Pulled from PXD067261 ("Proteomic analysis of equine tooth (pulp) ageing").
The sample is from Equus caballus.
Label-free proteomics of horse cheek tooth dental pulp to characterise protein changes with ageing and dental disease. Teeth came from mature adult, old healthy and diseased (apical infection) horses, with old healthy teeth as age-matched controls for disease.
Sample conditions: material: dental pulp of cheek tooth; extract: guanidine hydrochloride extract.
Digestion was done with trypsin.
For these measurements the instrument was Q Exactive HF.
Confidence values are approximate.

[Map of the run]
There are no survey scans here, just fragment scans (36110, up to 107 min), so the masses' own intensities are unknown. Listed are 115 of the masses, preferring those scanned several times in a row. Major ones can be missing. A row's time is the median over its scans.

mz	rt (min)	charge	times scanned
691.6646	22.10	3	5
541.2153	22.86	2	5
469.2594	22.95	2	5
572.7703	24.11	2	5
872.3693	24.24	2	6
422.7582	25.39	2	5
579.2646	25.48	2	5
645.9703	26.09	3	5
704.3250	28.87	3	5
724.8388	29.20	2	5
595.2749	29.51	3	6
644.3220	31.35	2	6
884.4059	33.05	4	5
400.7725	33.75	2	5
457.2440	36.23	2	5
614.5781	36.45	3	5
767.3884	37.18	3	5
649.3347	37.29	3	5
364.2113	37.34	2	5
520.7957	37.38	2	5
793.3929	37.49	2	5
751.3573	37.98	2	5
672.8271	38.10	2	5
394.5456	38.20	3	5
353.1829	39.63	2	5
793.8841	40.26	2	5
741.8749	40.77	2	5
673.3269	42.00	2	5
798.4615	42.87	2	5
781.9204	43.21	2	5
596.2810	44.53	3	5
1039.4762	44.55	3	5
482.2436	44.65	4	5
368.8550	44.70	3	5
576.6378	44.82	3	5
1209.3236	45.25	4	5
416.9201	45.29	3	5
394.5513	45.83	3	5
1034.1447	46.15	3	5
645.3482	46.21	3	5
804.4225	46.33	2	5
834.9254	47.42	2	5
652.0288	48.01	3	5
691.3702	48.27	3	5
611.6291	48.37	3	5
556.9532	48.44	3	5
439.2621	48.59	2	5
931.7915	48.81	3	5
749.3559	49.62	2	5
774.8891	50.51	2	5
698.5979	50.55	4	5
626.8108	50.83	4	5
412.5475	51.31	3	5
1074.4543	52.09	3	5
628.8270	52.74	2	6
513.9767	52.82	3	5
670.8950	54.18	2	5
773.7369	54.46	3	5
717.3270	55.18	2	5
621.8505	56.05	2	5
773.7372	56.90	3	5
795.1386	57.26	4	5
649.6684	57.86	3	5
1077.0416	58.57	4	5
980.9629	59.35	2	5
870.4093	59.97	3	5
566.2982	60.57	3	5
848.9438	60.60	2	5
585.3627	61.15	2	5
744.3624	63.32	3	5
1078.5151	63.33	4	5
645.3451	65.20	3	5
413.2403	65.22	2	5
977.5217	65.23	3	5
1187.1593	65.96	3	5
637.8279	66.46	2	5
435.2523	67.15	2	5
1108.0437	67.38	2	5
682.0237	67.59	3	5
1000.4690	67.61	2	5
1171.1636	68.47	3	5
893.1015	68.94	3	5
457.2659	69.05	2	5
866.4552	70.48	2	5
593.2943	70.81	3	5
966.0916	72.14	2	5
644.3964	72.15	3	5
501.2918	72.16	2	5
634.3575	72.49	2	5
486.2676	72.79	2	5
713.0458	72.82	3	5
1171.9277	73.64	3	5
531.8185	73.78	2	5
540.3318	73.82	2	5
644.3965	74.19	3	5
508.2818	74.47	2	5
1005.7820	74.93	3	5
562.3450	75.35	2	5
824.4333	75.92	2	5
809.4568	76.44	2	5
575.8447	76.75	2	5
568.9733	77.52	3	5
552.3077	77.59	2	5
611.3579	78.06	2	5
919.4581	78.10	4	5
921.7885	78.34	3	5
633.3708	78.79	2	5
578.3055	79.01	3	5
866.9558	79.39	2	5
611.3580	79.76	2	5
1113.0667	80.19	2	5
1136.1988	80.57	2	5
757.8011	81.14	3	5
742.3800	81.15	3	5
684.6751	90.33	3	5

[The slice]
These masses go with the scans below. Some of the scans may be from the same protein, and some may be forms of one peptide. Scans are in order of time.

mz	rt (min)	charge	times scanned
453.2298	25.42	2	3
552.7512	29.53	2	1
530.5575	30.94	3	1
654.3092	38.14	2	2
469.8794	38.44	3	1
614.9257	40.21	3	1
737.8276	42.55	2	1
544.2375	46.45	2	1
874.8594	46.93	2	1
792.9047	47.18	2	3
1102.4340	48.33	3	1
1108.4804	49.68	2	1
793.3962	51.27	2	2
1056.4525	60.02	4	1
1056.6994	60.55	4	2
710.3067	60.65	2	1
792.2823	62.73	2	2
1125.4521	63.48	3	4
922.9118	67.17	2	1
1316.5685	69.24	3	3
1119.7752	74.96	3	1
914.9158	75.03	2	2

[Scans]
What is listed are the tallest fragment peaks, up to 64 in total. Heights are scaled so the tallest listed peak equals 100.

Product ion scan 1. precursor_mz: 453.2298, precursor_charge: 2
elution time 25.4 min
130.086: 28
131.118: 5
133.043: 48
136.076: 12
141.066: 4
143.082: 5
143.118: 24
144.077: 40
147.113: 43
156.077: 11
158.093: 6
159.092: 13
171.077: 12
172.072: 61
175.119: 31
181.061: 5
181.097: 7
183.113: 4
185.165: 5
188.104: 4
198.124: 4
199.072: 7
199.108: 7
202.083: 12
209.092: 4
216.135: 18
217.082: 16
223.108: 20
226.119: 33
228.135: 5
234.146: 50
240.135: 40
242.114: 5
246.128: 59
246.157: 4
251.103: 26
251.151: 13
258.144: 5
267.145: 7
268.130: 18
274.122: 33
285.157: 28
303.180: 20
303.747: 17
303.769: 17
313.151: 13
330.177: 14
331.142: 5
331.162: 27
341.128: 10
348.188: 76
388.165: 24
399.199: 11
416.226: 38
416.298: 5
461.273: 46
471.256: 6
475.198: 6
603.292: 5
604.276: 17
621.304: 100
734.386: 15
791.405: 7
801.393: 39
Fragment matches: {"y1+": 147.113, "y2+": 234.146, "y3+": 348.188, "y4+": 461.273, "y5+": 621.304, "y6+": 734.386, "y7+": 791.405, "b2+": 172.072, "b3+": 285.157, "y1-NH3+": 130.086, "y2-H2O+": 216.135, "y3-H2O+": 330.177, "y3-NH3+": 331.162, "y5-H2O+": 603.292, "y5-NH3+": 604.276, "b3-H2O+": 267.145, "b3-NH3+": 268.130, "a2+": 144.077, "int NS": 202.083, "int IN": 228.135, "int LC[Carbamidomethyl]-CO": 246.128, "int LC[Carbamidomethyl]": 274.122, "int GLC[Carbamidomethyl]": 331.142, "int C[Carbamidomethyl]IN": 388.165, "int C[Carbamidomethyl]INS": 475.198, "Imm-C(cam)": 133.043}
Suggested sequence: NGLC[Carbamidomethyl]INSK (prob. 99%)
From: Fibrillin-1 (FBN1, F7CKI7)

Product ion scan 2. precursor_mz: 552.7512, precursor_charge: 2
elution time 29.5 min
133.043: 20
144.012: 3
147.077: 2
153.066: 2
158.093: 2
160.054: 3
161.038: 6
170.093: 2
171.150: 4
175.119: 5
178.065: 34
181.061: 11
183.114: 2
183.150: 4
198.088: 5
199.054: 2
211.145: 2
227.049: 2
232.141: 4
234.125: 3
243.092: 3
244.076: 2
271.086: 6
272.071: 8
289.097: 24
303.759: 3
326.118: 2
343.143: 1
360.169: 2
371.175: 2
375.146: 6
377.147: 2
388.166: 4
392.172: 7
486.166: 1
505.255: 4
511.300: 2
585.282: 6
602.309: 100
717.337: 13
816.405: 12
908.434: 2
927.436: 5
Fragment matches: {"y1+": 175.119, "y2+": 232.141, "y3+": 392.172, "y4+": 505.255, "y5+": 602.309, "y6+": 717.337, "y7+": 816.405, "b2+": 289.097, "b3+": 388.166, "y1-NH3+": 158.093, "y3-NH3+": 375.146, "y5-NH3+": 585.282, "y8-NH3+": 927.436, "b2-H2O+": 271.086, "b2-NH3+": 272.071, "b4-NH3+": 486.166, "a1+": 133.043, "a3+": 360.169, "int PI-CO": 183.150, "int PI": 211.145, "int PIC[Carbamidomethyl]": 371.175}
Suggested sequence: C[Carbamidomethyl]QVDPIC[Carbamidomethyl]GR (prob. 99%)
From: Fibrillin-1 (FBN1, F7CKI7)

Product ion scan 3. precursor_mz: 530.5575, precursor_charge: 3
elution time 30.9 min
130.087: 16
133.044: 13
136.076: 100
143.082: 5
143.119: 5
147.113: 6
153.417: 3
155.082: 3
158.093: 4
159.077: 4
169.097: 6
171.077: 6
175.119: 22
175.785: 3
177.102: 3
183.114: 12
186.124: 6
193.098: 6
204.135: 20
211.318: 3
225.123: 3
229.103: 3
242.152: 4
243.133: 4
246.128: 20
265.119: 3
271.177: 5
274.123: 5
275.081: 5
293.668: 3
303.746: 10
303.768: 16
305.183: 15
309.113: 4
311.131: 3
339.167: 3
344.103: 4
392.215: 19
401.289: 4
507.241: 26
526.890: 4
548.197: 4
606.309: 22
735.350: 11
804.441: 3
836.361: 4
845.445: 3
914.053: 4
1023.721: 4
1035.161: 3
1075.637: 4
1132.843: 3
Fragment matches: {"y1+": 147.113, "y2+": 204.135, "y3+": 305.183, "y4+": 392.215, "y5+": 507.241, "y6+": 606.309, "y7+": 735.350, "b2+": 274.123, "b4+": 548.197, "y1-NH3+": 130.087, "y2-H2O+": 186.124, "a1+": 133.044, "a2+": 246.128, "int TG": 159.077, "int C[Carbamidomethyl]N": 275.081, "Imm-Y": 136.076}
Suggested sequence: C[Carbamidomethyl]IC[Carbamidomethyl]NSGYEVDSTGK (prob. 99%)
From: Fibrillin-1 (FBN1, F7CKI7)

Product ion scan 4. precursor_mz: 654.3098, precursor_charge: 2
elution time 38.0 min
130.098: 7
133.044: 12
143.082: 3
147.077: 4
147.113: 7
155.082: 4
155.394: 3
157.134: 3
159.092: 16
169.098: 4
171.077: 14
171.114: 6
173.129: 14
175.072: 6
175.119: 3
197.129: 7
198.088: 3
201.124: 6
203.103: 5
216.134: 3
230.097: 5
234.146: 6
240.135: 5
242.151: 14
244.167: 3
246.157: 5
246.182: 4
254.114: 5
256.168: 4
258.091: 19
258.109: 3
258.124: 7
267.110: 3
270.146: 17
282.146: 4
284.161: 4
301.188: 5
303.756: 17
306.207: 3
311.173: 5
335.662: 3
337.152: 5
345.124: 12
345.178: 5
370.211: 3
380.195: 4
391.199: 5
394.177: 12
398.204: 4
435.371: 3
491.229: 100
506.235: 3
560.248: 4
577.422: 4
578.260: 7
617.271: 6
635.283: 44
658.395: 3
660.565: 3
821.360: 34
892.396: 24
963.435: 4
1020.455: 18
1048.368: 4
Fragment matches: {"y1+": 147.113, "y2+": 234.146, "y3+": 394.177, "y4+": 491.229, "y5+": 578.260, "y6+": 635.283, "y7+": 821.360, "y8+": 892.396, "y9+": 963.435, "y10+": 1020.455, "b2+": 175.072, "b4+": 345.178, "y2-H2O+": 216.134, "y5-H2O+": 560.248, "y6-H2O+": 617.271, "b3-H2O+": 270.146, "b5-H2O+": 398.204, "a2+": 147.077, "int AA": 143.082, "int LG": 171.114, "int SL-CO": 173.129, "int SL": 201.124, "int PC[Carbamidomethyl]-CO": 230.097, "int LGA": 242.151, "int PC[Carbamidomethyl]": 258.091, "int AW": 258.124, "int SPC[Carbamidomethyl]": 345.124, "Imm-C(cam)": 133.044, "Imm-W": 159.092}
Suggested sequence: SSLGAAWGSPC[Carbamidomethyl]SK (prob. 99%)
From: Fibrillin-1 (FBN1, F7CKI7)

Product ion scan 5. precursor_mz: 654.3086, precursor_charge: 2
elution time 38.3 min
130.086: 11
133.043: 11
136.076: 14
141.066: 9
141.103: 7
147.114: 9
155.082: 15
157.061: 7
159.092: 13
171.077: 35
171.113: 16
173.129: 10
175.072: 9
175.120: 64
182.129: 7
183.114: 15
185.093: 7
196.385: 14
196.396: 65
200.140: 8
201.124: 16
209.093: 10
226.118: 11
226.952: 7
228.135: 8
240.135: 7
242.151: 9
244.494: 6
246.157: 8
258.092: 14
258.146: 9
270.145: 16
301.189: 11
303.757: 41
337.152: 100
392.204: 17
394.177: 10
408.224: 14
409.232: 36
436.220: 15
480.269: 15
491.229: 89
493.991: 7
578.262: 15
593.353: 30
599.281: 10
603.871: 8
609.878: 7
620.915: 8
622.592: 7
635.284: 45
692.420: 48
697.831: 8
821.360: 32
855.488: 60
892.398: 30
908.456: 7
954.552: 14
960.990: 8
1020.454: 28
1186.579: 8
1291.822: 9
The same precursor as scan 4 and at about the same time. The peaks in common include that scan's y1+, y3+, y4+, y5+, y6+, y7+, y8+ and y10+.
Fragment matches: {"y1+": 147.114, "y3+": 394.177, "y4+": 491.229, "y5+": 578.262, "y6+": 635.284, "y7+": 821.360, "y8+": 892.398, "y10+": 1020.454, "b2+": 175.072, "y1-NH3+": 130.086, "b2-H2O+": 157.061, "b3-H2O+": 270.145, "int SLG-H2O": 240.135, "int LGA": 242.151, "int SLG": 258.146, "Imm-C(cam)": 133.043, "Imm-W": 159.092}
Suggested sequence: SSLGAAWGSPC[Carbamidomethyl]SK (prob. 99%)
From: Fibrillin-1 (FBN1, F7CKI7)

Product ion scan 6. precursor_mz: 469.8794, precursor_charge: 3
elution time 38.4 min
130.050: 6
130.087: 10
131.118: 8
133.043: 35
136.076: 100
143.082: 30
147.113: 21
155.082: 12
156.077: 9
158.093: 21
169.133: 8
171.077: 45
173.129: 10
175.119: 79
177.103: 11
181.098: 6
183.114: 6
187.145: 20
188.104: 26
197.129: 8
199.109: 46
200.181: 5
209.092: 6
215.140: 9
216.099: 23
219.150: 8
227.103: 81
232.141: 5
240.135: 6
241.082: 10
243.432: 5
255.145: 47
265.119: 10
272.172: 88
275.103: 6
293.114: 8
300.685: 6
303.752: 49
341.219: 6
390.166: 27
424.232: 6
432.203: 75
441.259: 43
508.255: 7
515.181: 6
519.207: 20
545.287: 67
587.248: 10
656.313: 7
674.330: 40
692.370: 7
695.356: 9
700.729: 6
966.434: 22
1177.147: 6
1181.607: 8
Fragment matches: {"y1+": 175.119, "y2+": 272.172, "y3+": 432.203, "y4+": 545.287, "y5+": 674.330, "y7+": 966.434, "b2+": 216.099, "y1-NH3+": 158.093, "y2-NH3+": 255.145, "y5-H2O+": 656.313, "b5-H2O+": 587.248, "a2+": 188.104, "int TP-H2O": 181.098, "int TP": 199.109, "int PE-H2O": 209.092, "int PE": 227.103, "int EY-CO": 265.119, "int EY-H2O": 275.103, "int EY": 293.114, "int PEY": 390.166, "int PEYE": 519.207, "Imm-C(cam)": 133.043, "Imm-Y": 136.076}
Suggested sequence: NTPEYEELC[Carbamidomethyl]PR (prob. 99%)
From: Fibrillin-1 (FBN1, F7CKI7)

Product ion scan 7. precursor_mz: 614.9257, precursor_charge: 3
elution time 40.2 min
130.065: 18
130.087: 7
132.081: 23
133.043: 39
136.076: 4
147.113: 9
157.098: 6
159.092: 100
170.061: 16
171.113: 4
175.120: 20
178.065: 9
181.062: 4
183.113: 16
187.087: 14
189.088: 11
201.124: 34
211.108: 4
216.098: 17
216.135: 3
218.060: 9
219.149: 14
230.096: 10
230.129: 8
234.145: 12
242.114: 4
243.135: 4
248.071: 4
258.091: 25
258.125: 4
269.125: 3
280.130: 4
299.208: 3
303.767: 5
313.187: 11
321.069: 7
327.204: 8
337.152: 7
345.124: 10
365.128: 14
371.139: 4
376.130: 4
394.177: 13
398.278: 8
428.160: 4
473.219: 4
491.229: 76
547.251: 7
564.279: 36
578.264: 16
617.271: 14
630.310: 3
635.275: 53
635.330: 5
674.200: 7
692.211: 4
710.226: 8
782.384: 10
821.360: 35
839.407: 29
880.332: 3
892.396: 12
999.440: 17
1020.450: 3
Compared with scan 4, the neutral mass is about 535.15 Da heavier. The peaks in common include scan 4's y1+, y2+, y3+, y4+, y5+, y7+, y8+ and y10+. Shifted by that mass: that scan's b2+ to 710.226 (b6+ here), b4+ to 880.332 (b8+ here).
Fragment matches: {"y1+": 147.113, "y2+": 234.145, "y3+": 394.177, "y4+": 491.229, "y5+": 578.264, "y7+": 821.360, "y8+": 892.396, "y10+": 1020.450, "b2+": 216.098, "b3+": 376.130, "b6+": 710.226, "b8+": 880.332, "y1-NH3+": 130.087, "y2-H2O+": 216.135, "y4-H2O+": 473.219, "y6-H2O+": 617.271, "b6-H2O+": 692.211, "int LG": 171.113, "int SL-H2O": 183.113, "int SL": 201.124, "int PC[Carbamidomethyl]-CO": 230.096, "int AW-CO": 230.129, "int GSP": 242.114, "int C[Carbamidomethyl]S": 248.071, "int PC[Carbamidomethyl]": 258.091, "int AW": 258.125, "int LGAA": 313.187, "int C[Carbamidomethyl]C[Carbamidomethyl]": 321.069, "int SPC[Carbamidomethyl]": 345.124, "Imm-C(cam)": 133.043, "Imm-W": 159.092}
Suggested sequence: SQC[Carbamidomethyl]C[Carbamidomethyl]SSLGAAWGSPC[Carbamidomethyl]SK (prob. 99%)
From: Fibrillin-1 (FBN1, F7CKI7)

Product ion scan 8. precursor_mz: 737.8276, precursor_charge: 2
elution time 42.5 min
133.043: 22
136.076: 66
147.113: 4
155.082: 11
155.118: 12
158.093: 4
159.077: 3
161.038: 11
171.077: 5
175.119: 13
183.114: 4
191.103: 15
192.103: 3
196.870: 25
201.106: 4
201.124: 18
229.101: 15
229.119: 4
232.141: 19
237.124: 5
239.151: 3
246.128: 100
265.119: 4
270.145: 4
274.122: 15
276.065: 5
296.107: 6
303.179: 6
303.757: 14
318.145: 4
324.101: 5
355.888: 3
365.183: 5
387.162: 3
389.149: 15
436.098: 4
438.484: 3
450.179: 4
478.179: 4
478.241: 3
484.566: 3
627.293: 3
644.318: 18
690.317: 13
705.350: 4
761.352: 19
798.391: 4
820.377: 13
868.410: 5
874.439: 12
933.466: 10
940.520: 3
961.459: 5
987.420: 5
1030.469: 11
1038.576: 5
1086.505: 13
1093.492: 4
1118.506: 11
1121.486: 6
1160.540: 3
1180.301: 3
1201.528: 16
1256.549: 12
Fragment matches: {"y2+": 191.103, "y9+": 1086.505, "y10+": 1201.528, "b2+": 274.122, "b3+": 389.149, "b5+": 644.318, "b7+": 798.391, "b8+": 961.459, "b9+": 1121.486, "b5-NH3+": 627.293, "a1+": 133.043, "a2+": 246.128, "a8+": 933.466, "a9+": 1093.492, "int PG": 155.082, "int ID-CO": 201.124, "int ID": 229.119, "int YT-CO": 237.124, "int YT": 265.119, "int YC[Carbamidomethyl]-CO": 296.107, "int PGY": 318.145, "int YC[Carbamidomethyl]": 324.101, "int PGYC[Carbamidomethyl]": 478.179, "Imm-Y": 136.076}
Suggested sequence: C[Carbamidomethyl]IDVRPGYC[Carbamidomethyl]YTA (prob. 99%)
From: Fibrillin-1 (FBN1, F7CKI7)

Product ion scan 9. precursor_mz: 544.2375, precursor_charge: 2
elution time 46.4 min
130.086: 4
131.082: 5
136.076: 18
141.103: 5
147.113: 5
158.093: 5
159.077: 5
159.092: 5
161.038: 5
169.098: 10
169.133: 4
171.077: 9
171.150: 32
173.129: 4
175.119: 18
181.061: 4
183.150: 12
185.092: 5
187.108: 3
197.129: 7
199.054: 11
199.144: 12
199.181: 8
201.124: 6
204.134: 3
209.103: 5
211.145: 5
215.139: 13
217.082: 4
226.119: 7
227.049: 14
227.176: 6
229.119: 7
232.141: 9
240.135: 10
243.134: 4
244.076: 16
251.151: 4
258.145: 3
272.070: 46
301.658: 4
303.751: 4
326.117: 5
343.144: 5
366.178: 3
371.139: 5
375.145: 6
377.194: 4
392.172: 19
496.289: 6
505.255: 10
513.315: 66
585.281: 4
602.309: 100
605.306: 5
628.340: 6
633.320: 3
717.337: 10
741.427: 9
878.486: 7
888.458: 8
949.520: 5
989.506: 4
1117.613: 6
Compared with scan 2, this peptide measures about 17.03 Da lighter. Shared peaks include that scan's y1+, y2+, y3+, y4+, y5+ and y6+. Shifted by that mass: scan 2's b2+ to 272.070, b3+ to 371.139.
Fragment matches: {"y1+": 175.119, "y2+": 232.141, "y3+": 392.172, "y4+": 505.255, "y5+": 602.309, "y5++": 301.658, "y6+": 717.337, "b2+": 272.070, "b3+": 371.139, "y1-NH3+": 158.093, "y3-NH3+": 375.145, "y5-NH3+": 585.281, "a2+": 244.076, "a3+": 343.144}
Suggested sequence: C[Carbamidomethyl]Q[Ammonia-loss]VDPIC[Carbamidomethyl]GR (prob. 75%)
From: Fibrillin-1 (FBN1, F7CKI7), if the peptide is right

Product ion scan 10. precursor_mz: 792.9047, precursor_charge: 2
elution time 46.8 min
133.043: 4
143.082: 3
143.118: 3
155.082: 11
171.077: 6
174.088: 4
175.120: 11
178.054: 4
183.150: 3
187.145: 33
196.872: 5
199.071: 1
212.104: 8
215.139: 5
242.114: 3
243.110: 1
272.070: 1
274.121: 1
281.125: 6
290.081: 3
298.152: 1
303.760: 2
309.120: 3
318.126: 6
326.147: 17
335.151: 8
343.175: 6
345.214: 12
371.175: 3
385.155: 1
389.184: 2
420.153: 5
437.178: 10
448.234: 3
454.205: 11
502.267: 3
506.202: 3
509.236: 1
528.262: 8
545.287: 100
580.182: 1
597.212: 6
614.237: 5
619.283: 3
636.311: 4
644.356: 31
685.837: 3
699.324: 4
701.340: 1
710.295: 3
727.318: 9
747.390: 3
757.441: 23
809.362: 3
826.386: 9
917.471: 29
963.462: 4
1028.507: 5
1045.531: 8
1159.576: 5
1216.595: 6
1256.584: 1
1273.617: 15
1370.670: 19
Fragment matches: {"y1+": 175.120, "y2+": 335.151, "y3+": 448.234, "y4+": 545.287, "y5+": 644.356, "y6+": 757.441, "y7+": 917.471, "y8+": 1045.531, "y9+": 1159.576, "y10+": 1216.595, "y11+": 1273.617, "y12+": 1370.670, "y12++": 685.837, "b2+": 215.139, "y2-NH3+": 318.126, "y4-NH3+": 528.262, "y8-NH3+": 1028.507, "y11-NH3+": 1256.584, "a2+": 187.145, "int PG": 155.082, "int PGG": 212.104, "int NQ": 243.110, "int C[Carbamidomethyl]I": 274.121, "int PGGN": 326.147, "int PIC[Carbamidomethyl]": 371.175, "int PGGNQ": 454.205, "int PGGNQC[Carbamidomethyl]": 614.237, "Imm-C(cam)": 133.043}
Suggested sequence: TLPGGNQC[Carbamidomethyl]IVPIC[Carbamidomethyl]R (prob. 99%)
From: Fibrillin-1 (FBN1, F7CKI7)

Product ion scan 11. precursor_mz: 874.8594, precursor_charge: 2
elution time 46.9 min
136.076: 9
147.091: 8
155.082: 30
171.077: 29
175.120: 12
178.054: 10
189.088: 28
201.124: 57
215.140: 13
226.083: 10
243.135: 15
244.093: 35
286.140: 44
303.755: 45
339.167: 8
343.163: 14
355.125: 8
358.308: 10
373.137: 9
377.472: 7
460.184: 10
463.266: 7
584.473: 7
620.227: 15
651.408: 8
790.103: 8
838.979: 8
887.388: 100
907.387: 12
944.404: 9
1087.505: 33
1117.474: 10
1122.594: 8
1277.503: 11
Fragment matches: {"y1+": 175.120, "y5+": 620.227, "y8+": 887.388, "y10+": 1117.474, "y11+": 1277.503, "b3+": 343.163, "a2+": 201.124}
Suggested sequence: DINEC[Carbamidomethyl]ETPGIC[Carbamidomethyl]MN[Ammonia-loss]GR (prob. 40%)
From: Fibrillin-1 (FBN1, F7CKI7), if the peptide is right

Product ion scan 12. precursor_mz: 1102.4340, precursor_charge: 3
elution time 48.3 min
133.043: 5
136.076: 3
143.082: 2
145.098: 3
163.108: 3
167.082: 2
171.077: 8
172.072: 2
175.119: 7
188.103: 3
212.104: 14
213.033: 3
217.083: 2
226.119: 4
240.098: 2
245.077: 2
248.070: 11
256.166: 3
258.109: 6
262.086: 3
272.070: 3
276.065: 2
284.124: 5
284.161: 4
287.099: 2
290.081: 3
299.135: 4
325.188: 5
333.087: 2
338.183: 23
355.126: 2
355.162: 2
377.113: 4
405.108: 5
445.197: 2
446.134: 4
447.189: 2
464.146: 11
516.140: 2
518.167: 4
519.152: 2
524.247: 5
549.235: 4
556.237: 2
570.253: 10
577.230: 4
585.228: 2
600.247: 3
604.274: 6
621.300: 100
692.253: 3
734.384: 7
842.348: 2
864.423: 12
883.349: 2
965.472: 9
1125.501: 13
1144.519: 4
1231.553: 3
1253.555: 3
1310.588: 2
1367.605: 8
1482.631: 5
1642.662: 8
Fragment matches: no assignments
Suggested sequence: no confident match

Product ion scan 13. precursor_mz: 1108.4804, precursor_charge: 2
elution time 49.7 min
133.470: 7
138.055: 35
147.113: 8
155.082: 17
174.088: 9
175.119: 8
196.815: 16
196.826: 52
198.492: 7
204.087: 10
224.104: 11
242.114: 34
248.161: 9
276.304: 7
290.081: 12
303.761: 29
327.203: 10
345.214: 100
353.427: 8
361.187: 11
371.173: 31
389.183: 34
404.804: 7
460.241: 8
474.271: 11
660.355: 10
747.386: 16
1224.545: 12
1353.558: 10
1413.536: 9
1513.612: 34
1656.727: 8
Fragment matches: {"y1+": 147.113, "y2+": 248.161, "y3+": 345.214, "y4+": 460.241, "y6+": 660.355, "y7+": 747.386, "y11+": 1224.545, "y13+": 1513.612, "y3-H2O+": 327.203, "a2+": 174.088, "int SPG-H2O": 224.104, "int SPG": 242.114, "int PGSF": 389.183}
Suggested sequence: NSPGSFIC[Carbamidomethyl]EC[Carbamidomethyl]TSESSLDPTK (prob. 90%)
From: Fibrillin-1 (FBN1, F7CKI7)

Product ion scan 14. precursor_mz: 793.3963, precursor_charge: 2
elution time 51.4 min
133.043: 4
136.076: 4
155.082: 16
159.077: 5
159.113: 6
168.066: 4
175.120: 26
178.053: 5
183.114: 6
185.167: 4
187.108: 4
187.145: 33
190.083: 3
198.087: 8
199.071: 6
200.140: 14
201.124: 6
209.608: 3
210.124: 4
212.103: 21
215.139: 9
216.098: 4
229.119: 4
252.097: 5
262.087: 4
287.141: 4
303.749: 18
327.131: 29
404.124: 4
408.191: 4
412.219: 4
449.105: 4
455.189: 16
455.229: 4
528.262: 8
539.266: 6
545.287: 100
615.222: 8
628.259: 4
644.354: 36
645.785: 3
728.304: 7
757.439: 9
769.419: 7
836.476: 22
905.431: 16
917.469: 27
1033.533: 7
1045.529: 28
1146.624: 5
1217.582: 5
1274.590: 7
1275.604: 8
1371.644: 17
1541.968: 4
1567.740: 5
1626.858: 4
Against scan 10, this peptide measures about 0.98 Da heavier. The peaks in common include scan 10's b2+, y1+, y4+, y5+, y6+, y7+ and y8+. Shifted by that mass: scan 10's y10+ to 1217.582, y11+ to 1274.590, y12+ to 1371.644.
Fragment matches: {"y1+": 175.120, "y4+": 545.287, "y5+": 644.354, "y6+": 757.439, "y7+": 917.469, "y8+": 1045.529, "y10+": 1217.582, "y11+": 1274.590, "y12+": 1371.644, "b2+": 215.139, "y4-NH3+": 528.262, "a2+": 187.145, "int PG": 155.082, "int PGG": 212.103, "int PGGN[Deamidated]": 327.131, "int N[Deamidated]QC[Carbamidomethyl]": 404.124, "int PGGN[Deamidated]Q": 455.189, "int PGGN[Deamidated]QC[Carbamidomethyl]": 615.222, "Imm-C(cam)": 133.043, "y11+ M+1": 1275.604}
Suggested sequence: TLPGGN[Deamidated]QC[Carbamidomethyl]IVPIC[Carbamidomethyl]R (prob. 98%)
From: Fibrillin-1 (FBN1, F7CKI7)

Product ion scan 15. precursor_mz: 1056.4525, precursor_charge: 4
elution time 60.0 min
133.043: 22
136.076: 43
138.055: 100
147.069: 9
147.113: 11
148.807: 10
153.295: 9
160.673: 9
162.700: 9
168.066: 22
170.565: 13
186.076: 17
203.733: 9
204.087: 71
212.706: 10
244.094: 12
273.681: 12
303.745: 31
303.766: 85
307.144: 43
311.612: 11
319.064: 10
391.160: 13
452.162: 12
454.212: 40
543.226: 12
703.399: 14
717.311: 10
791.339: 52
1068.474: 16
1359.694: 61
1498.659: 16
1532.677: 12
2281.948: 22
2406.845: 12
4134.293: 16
Fragment matches: {"y1+": 147.113, "y2+": 307.144, "y3+": 454.212, "y6+": 791.339, "b3+": 391.160, "int GGE": 244.094, "int PGIC[Carbamidomethyl]D": 543.226, "Imm-C(cam)": 133.043, "Imm-Y": 136.076}
Suggested sequence: FNEVTQKC[Carbamidomethyl]EDIDEC[Carbamidomethyl]STIPGIC[Carbamidomethyl]DGGEC[Carbamidomethyl]TNTVSSYFC[Carbamidomethyl]K via the M+2 peak (prob. 55%)
From: Fibrillin-1 (FBN1, F7CKI7), if the peptide is right

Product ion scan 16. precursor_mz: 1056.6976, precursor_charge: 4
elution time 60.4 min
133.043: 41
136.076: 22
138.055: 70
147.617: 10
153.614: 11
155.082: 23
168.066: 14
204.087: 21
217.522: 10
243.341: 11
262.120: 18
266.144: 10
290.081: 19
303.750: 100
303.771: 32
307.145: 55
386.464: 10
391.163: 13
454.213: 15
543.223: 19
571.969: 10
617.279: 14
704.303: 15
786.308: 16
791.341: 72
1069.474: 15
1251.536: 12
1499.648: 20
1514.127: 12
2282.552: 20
Fragment matches: {"y2+": 307.145, "y3+": 454.213, "y4+": 617.279, "y5+": 704.303, "y6+": 791.341, "b2+": 262.120, "b3+": 391.163, "b10+": 1251.536, "int PGIC[Carbamidomethyl]D": 543.223, "Imm-C(cam)": 133.043, "Imm-Y": 136.076}
Suggested sequence: FNEVTQKC[Carbamidomethyl]EDIDEC[Carbamidomethyl]STIPGIC[Carbamidomethyl]DGGEC[Carbamidomethyl]TNTVSSYFC[Carbamidomethyl]K via the M+3 peak (prob. 55%)
From: Fibrillin-1 (FBN1, F7CKI7), if the peptide is right

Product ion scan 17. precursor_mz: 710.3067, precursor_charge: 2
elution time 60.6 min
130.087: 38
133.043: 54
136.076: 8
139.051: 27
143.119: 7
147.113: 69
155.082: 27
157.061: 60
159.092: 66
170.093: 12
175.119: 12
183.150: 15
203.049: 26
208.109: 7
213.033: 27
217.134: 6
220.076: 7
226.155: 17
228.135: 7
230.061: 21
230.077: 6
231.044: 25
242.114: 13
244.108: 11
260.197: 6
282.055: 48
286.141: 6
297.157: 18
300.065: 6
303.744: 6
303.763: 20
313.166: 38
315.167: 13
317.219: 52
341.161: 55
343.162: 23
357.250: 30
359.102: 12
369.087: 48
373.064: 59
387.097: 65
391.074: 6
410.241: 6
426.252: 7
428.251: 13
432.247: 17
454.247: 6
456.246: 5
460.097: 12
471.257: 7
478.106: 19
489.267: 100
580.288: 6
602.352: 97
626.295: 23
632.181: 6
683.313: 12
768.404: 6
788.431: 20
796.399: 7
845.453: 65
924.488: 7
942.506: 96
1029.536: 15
Fragment matches: {"y1+": 147.113, "y2+": 260.197, "y3+": 317.219, "y4+": 432.247, "y5+": 489.267, "y6+": 602.352, "y7+": 788.431, "y8+": 845.453, "y9+": 942.506, "y10+": 1029.536, "b2+": 231.044, "b3+": 391.074, "b4+": 478.106, "b6+": 632.181, "y1-NH3+": 130.087, "y5-H2O+": 471.257, "y9-H2O+": 924.488, "b2-H2O+": 213.033, "b3-H2O+": 373.064, "b4-H2O+": 460.097, "a2+": 203.049, "int PG": 155.082, "int GDG": 230.077, "int SPG": 242.114, "int GW": 244.108, "int IGD": 286.141, "int PGW": 341.161, "int IGDG": 343.162, "int PGWI": 454.247, "int PGWIGD": 626.295, "Imm-C(cam)": 133.043, "Imm-W": 159.092}
Suggested sequence: C[Pyro-carbamidomethyl]SC[Carbamidomethyl]SPGWIGDGIK (prob. 75%)
From: Fibrillin-1 (FBN1, F7CKI7), if the peptide is right

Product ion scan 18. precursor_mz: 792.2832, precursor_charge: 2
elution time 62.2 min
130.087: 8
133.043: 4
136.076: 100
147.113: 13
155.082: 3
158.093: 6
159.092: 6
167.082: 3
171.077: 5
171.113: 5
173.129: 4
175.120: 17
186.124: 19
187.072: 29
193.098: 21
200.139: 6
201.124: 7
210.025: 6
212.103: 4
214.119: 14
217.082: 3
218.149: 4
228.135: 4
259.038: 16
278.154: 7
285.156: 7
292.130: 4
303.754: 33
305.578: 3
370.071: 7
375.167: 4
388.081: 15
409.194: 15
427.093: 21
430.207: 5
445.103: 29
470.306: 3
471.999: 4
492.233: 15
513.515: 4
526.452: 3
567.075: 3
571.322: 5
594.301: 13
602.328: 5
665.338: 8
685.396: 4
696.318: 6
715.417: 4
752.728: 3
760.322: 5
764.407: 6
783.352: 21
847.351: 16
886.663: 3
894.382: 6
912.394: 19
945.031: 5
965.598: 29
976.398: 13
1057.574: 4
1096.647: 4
Fragment matches: {"y1+": 147.113, "y2+": 278.154, "y3+": 409.194, "y6+": 760.322, "y7+": 847.351, "y8+": 976.398, "b2+": 259.038, "b3+": 388.081, "b4+": 445.103, "y1-NH3+": 130.087, "y4-CH4SO+": 492.233, "y6-CH4SO+": 696.318, "y7-CH4SO+": 783.352, "y8-CH4SO+": 912.394, "b3-H2O+": 370.071, "b4-H2O+": 427.093, "int SGF": 292.130, "Imm-Y": 136.076}
Suggested sequence: C[Pyro-carbamidomethyl]DEGYESGFM[Oxidation]MMK (prob. 70%)
From: Fibrillin-1 (FBN1, F7CKI7), if the peptide is right

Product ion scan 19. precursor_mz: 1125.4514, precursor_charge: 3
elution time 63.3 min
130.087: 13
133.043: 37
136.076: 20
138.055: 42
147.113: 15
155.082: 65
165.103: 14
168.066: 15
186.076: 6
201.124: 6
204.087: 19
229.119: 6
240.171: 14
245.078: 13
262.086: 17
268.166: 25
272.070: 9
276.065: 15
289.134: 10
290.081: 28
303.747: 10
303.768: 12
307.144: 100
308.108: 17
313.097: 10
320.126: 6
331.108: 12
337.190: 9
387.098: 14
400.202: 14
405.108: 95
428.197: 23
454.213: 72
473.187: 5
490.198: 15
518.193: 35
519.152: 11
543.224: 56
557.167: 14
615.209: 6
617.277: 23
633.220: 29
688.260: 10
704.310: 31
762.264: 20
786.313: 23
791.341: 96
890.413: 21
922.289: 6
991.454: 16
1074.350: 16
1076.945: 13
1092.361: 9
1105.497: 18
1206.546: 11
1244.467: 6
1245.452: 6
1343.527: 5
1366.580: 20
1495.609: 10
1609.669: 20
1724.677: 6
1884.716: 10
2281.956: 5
Fragment matches: {"y1+": 147.113, "y2+": 307.144, "y3+": 454.213, "y4+": 617.277, "y5+": 704.310, "y6+": 791.341, "y7+": 890.413, "y8+": 991.454, "y9+": 1105.497, "y10+": 1206.546, "y11+": 1366.580, "y12+": 1495.609, "y14+": 1609.669, "y15+": 1724.677, "y16+": 1884.716, "b2+": 290.081, "b3+": 405.108, "b4+": 518.193, "b5+": 633.220, "b6+": 762.264, "b7+": 922.289, "y1-NH3+": 130.087, "y2-H2O+": 289.134, "b2-H2O+": 272.070, "b3-H2O+": 387.098, "b5-H2O+": 615.209, "b9-H2O+": 1092.361, "a1+": 133.043, "a2+": 262.086, "a4+": 490.198, "int PG": 155.082, "int TV": 201.124, "int DI": 229.119, "int ED": 245.078, "int IPG": 268.166, "int C[Carbamidomethyl]D": 276.065, "int FC[Carbamidomethyl]": 308.108, "int PGIC[Carbamidomethyl]": 428.197, "int EDID": 473.187, "int PGIC[Carbamidomethyl]D": 543.224, "Imm-Y": 136.076}
Suggested sequence: C[Carbamidomethyl]EDIDEC[Carbamidomethyl]STIPGIC[Carbamidomethyl]DGGEC[Carbamidomethyl]TNTVSSYFC[Carbamidomethyl]K (prob. 99%)
From: Fibrillin-1 (FBN1, F7CKI7)

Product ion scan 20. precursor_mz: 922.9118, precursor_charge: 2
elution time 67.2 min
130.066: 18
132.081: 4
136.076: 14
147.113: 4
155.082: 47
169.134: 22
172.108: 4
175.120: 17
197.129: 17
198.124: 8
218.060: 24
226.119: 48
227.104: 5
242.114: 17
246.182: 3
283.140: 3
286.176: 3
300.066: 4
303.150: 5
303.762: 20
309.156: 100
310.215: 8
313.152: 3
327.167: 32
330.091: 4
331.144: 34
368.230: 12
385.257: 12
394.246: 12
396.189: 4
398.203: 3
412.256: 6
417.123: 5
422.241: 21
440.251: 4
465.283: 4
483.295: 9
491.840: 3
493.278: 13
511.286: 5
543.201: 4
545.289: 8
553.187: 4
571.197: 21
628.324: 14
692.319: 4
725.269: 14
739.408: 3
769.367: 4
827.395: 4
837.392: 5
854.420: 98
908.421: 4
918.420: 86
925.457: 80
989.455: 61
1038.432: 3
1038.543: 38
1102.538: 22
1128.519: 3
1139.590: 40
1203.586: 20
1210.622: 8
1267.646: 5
Fragment matches: {"y1+": 175.120, "y3+": 385.257, "y4+": 545.289, "y5+": 692.319, "y7+": 918.420, "y8+": 989.455, "y9+": 1102.538, "y10+": 1203.586, "b2+": 330.091, "b3+": 417.123, "b5+": 571.197, "y3-NH3+": 368.230, "y5-CH4SO+": 628.324, "y7-CH4SO+": 854.420, "y8-CH4SO+": 925.457, "y9-CH4SO+": 1038.543, "y10-CH4SO+": 1139.590, "y11-CH4SO+": 1210.622, "y12-CH4SO+": 1267.646, "b5-H2O+": 553.187, "b7-H2O+": 725.269, "a5+": 543.201, "int PGA": 226.119, "int SPG": 242.114, "int ATI": 286.176, "int SPGA": 313.152, "int PGAT": 327.167, "int PGATI": 440.251, "int PGATIA": 511.286}
Suggested sequence: C[Pyro-carbamidomethyl]WSPGATIAPEM[Oxidation]C[Carbamidomethyl]PIR (prob. 70%)
From: Fibrillin-1 (FBN1, F7CKI7), if the peptide is right

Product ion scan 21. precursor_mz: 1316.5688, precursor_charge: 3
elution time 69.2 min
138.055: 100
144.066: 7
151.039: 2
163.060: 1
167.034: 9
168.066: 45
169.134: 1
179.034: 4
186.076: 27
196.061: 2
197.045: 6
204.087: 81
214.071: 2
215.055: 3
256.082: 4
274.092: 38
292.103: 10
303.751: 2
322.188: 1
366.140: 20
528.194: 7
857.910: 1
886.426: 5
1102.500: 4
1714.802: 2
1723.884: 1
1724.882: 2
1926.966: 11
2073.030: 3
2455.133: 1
Fragment matches: {"y2+": 322.188, "y6+": 886.426, "y8+": 1102.500, "ox HexNAc fragment": 138.055, "ox HexNAc fragment": 144.066, "ox HexNAc-2H2O": 168.066, "ox HexNAc-H2O": 186.076, "ox HexNAc": 204.087, "ox NeuAc-H2O": 274.092, "ox NeuAc": 292.103, "ox HexHexNAc": 366.140, "ox Hex2HexNAc": 528.194, "Y0+": 1723.884, "Y1+": 1926.966, "Y1+Fuc+": 2073.030, "Y0+ M+1": 1724.882}
Suggested sequence: VLPVN[Glycan:HexNAc4Hex6Fuc1NeuAc1]VTDYC[Carbamidomethyl]QLFR via the M+2 peak (prob. 90%)
From: Fibrillin-1 (FBN1, F7CKI7)

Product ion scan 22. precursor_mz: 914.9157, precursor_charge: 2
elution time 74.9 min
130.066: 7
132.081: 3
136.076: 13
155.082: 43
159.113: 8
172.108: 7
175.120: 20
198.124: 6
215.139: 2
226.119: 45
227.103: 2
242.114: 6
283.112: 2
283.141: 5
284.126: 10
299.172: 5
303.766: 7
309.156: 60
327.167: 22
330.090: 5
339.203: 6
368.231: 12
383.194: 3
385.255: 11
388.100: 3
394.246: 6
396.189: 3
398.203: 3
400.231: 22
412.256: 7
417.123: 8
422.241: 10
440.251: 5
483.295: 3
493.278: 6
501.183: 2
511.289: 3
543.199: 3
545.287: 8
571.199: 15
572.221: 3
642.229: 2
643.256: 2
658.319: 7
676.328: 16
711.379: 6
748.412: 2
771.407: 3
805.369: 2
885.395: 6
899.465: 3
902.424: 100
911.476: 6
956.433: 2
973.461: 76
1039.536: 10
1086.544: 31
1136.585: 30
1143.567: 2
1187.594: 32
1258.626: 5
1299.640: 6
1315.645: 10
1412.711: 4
Fragment matches: {"y1+": 175.120, "y3+": 385.255, "y4+": 545.287, "y5+": 676.328, "y6+": 805.369, "y7+": 902.424, "y8+": 973.461, "y9+": 1086.544, "y10+": 1187.594, "y11+": 1258.626, "y12+": 1315.645, "y13+": 1412.711, "b2+": 330.090, "b3+": 417.123, "b5+": 571.199, "b6+": 642.229, "y3-NH3+": 368.231, "y7-NH3+": 885.395, "y8-NH3+": 956.433, "a5+": 543.199, "int PG": 155.082, "int TI": 215.139, "int PGA": 226.119, "int PE": 227.103, "int SPG": 242.114, "int PGAT": 327.167, "int PGATI": 440.251, "int PGATIA": 511.289}
Suggested sequence: C[Pyro-carbamidomethyl]WSPGATIAPEMC[Carbamidomethyl]PIR (prob. 75%)
From: Fibrillin-1 (FBN1, F7CKI7), if the peptide is right

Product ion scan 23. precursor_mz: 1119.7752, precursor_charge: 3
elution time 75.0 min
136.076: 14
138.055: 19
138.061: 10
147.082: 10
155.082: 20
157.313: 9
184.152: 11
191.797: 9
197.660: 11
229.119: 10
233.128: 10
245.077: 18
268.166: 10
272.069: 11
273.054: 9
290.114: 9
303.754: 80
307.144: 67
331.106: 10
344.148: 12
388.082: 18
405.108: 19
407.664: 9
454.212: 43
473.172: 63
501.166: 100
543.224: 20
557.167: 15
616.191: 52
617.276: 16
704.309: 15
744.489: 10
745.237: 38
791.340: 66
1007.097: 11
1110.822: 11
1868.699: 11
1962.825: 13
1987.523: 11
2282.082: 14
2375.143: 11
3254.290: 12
Fragment matches: {"y2+": 307.144, "y3+": 454.212, "y4+": 617.276, "y5+": 704.309, "y6+": 791.340, "b2+": 273.054, "b3+": 388.082, "b4+": 501.166, "b5+": 616.191, "b6+": 745.237, "y2-NH3+": 290.114, "y5-NH3++": 344.148, "a4+": 473.172, "int PG": 155.082, "int DI": 229.119, "int ED": 245.077, "int IPG": 268.166, "int DEC[Carbamidomethyl]": 405.108, "int PGIC[Carbamidomethyl]D": 543.224, "Imm-Y": 136.076}
Suggested sequence: C[Pyro-carbamidomethyl]EDIDEC[Carbamidomethyl]STIPGIC[Carbamidomethyl]DGGEC[Carbamidomethyl]TNTVSSYFC[Carbamidomethyl]K (prob. 40%)
From: Fibrillin-1 (FBN1, F7CKI7), if the peptide is right

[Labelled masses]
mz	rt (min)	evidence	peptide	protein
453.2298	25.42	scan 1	NGLC[Carbamidomethyl]INSK	FBN1
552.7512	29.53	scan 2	C[Carbamidomethyl]QVDPIC[Carbamidomethyl]GR	FBN1
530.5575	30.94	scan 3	C[Carbamidomethyl]IC[Carbamidomethyl]NSGYEVDSTGK	FBN1
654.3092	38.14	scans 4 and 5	SSLGAAWGSPC[Carbamidomethyl]SK	FBN1
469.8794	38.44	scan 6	NTPEYEELC[Carbamidomethyl]PR	FBN1
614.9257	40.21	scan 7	SQC[Carbamidomethyl]C[Carbamidomethyl]SSLGAAWGSPC[Carbamidomethyl]SK	FBN1
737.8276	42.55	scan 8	C[Carbamidomethyl]IDVRPGYC[Carbamidomethyl]YTA	FBN1
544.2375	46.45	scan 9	C[Carbamidomethyl]Q[Ammonia-loss]VDPIC[Carbamidomethyl]GR (uncertain)	FBN1, if the peptide is right
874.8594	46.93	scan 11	DINEC[Carbamidomethyl]ETPGIC[Carbamidomethyl]MN[Ammonia-loss]GR (only a guess)	FBN1, if the peptide is right
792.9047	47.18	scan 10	TLPGGNQC[Carbamidomethyl]IVPIC[Carbamidomethyl]R	FBN1
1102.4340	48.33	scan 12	unlabelled	-
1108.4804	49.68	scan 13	NSPGSFIC[Carbamidomethyl]EC[Carbamidomethyl]TSESSLDPTK	FBN1
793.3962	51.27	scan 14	TLPGGN[Deamidated]QC[Carbamidomethyl]IVPIC[Carbamidomethyl]R	FBN1
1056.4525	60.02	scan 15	FNEVTQKC[Carbamidomethyl]EDIDEC[Carbamidomethyl]STIPGIC[Carbamidomethyl]DGGEC[Carbamidomethyl]TNTVSSYFC[Carbamidomethyl]K via the M+2 peak (uncertain)	FBN1, if the peptide is right
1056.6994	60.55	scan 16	FNEVTQKC[Carbamidomethyl]EDIDEC[Carbamidomethyl]STIPGIC[Carbamidomethyl]DGGEC[Carbamidomethyl]TNTVSSYFC[Carbamidomethyl]K via the M+3 peak (uncertain)	FBN1, if the peptide is right
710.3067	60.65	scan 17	C[Pyro-carbamidomethyl]SC[Carbamidomethyl]SPGWIGDGIK (uncertain)	FBN1, if the peptide is right
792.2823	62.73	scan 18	C[Pyro-carbamidomethyl]DEGYESGFM[Oxidation]MMK (uncertain)	FBN1, if the peptide is right
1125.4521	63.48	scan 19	C[Carbamidomethyl]EDIDEC[Carbamidomethyl]STIPGIC[Carbamidomethyl]DGGEC[Carbamidomethyl]TNTVSSYFC[Carbamidomethyl]K	FBN1
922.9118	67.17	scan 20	C[Pyro-carbamidomethyl]WSPGATIAPEM[Oxidation]C[Carbamidomethyl]PIR (uncertain)	FBN1, if the peptide is right
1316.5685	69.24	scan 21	VLPVN[Glycan:HexNAc4Hex6Fuc1NeuAc1]VTDYC[Carbamidomethyl]QLFR via the M+2 peak	FBN1
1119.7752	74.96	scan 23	C[Pyro-carbamidomethyl]EDIDEC[Carbamidomethyl]STIPGIC[Carbamidomethyl]DGGEC[Carbamidomethyl]TNTVSSYFC[Carbamidomethyl]K (only a guess)	FBN1, if the peptide is right
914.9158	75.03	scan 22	C[Pyro-carbamidomethyl]WSPGATIAPEMC[Carbamidomethyl]PIR (uncertain)	FBN1, if the peptide is right

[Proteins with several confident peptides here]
- Scans 1, 2, 3, 4, 5, 6, 7, 8, 10, 13, 14, 19 and 21: 11 peptides of Fibrillin-1 (FBN1, F7CKI7). These scans cover residues 73-86, 286-314, 328-339, 444-457, 748-761, 826-845, 876-901, 926-933 and 1003-1013 of its 2874 residues. Scans 9, 11, 15, 16, 17, 18, 20, 22 and 23 may belong here too.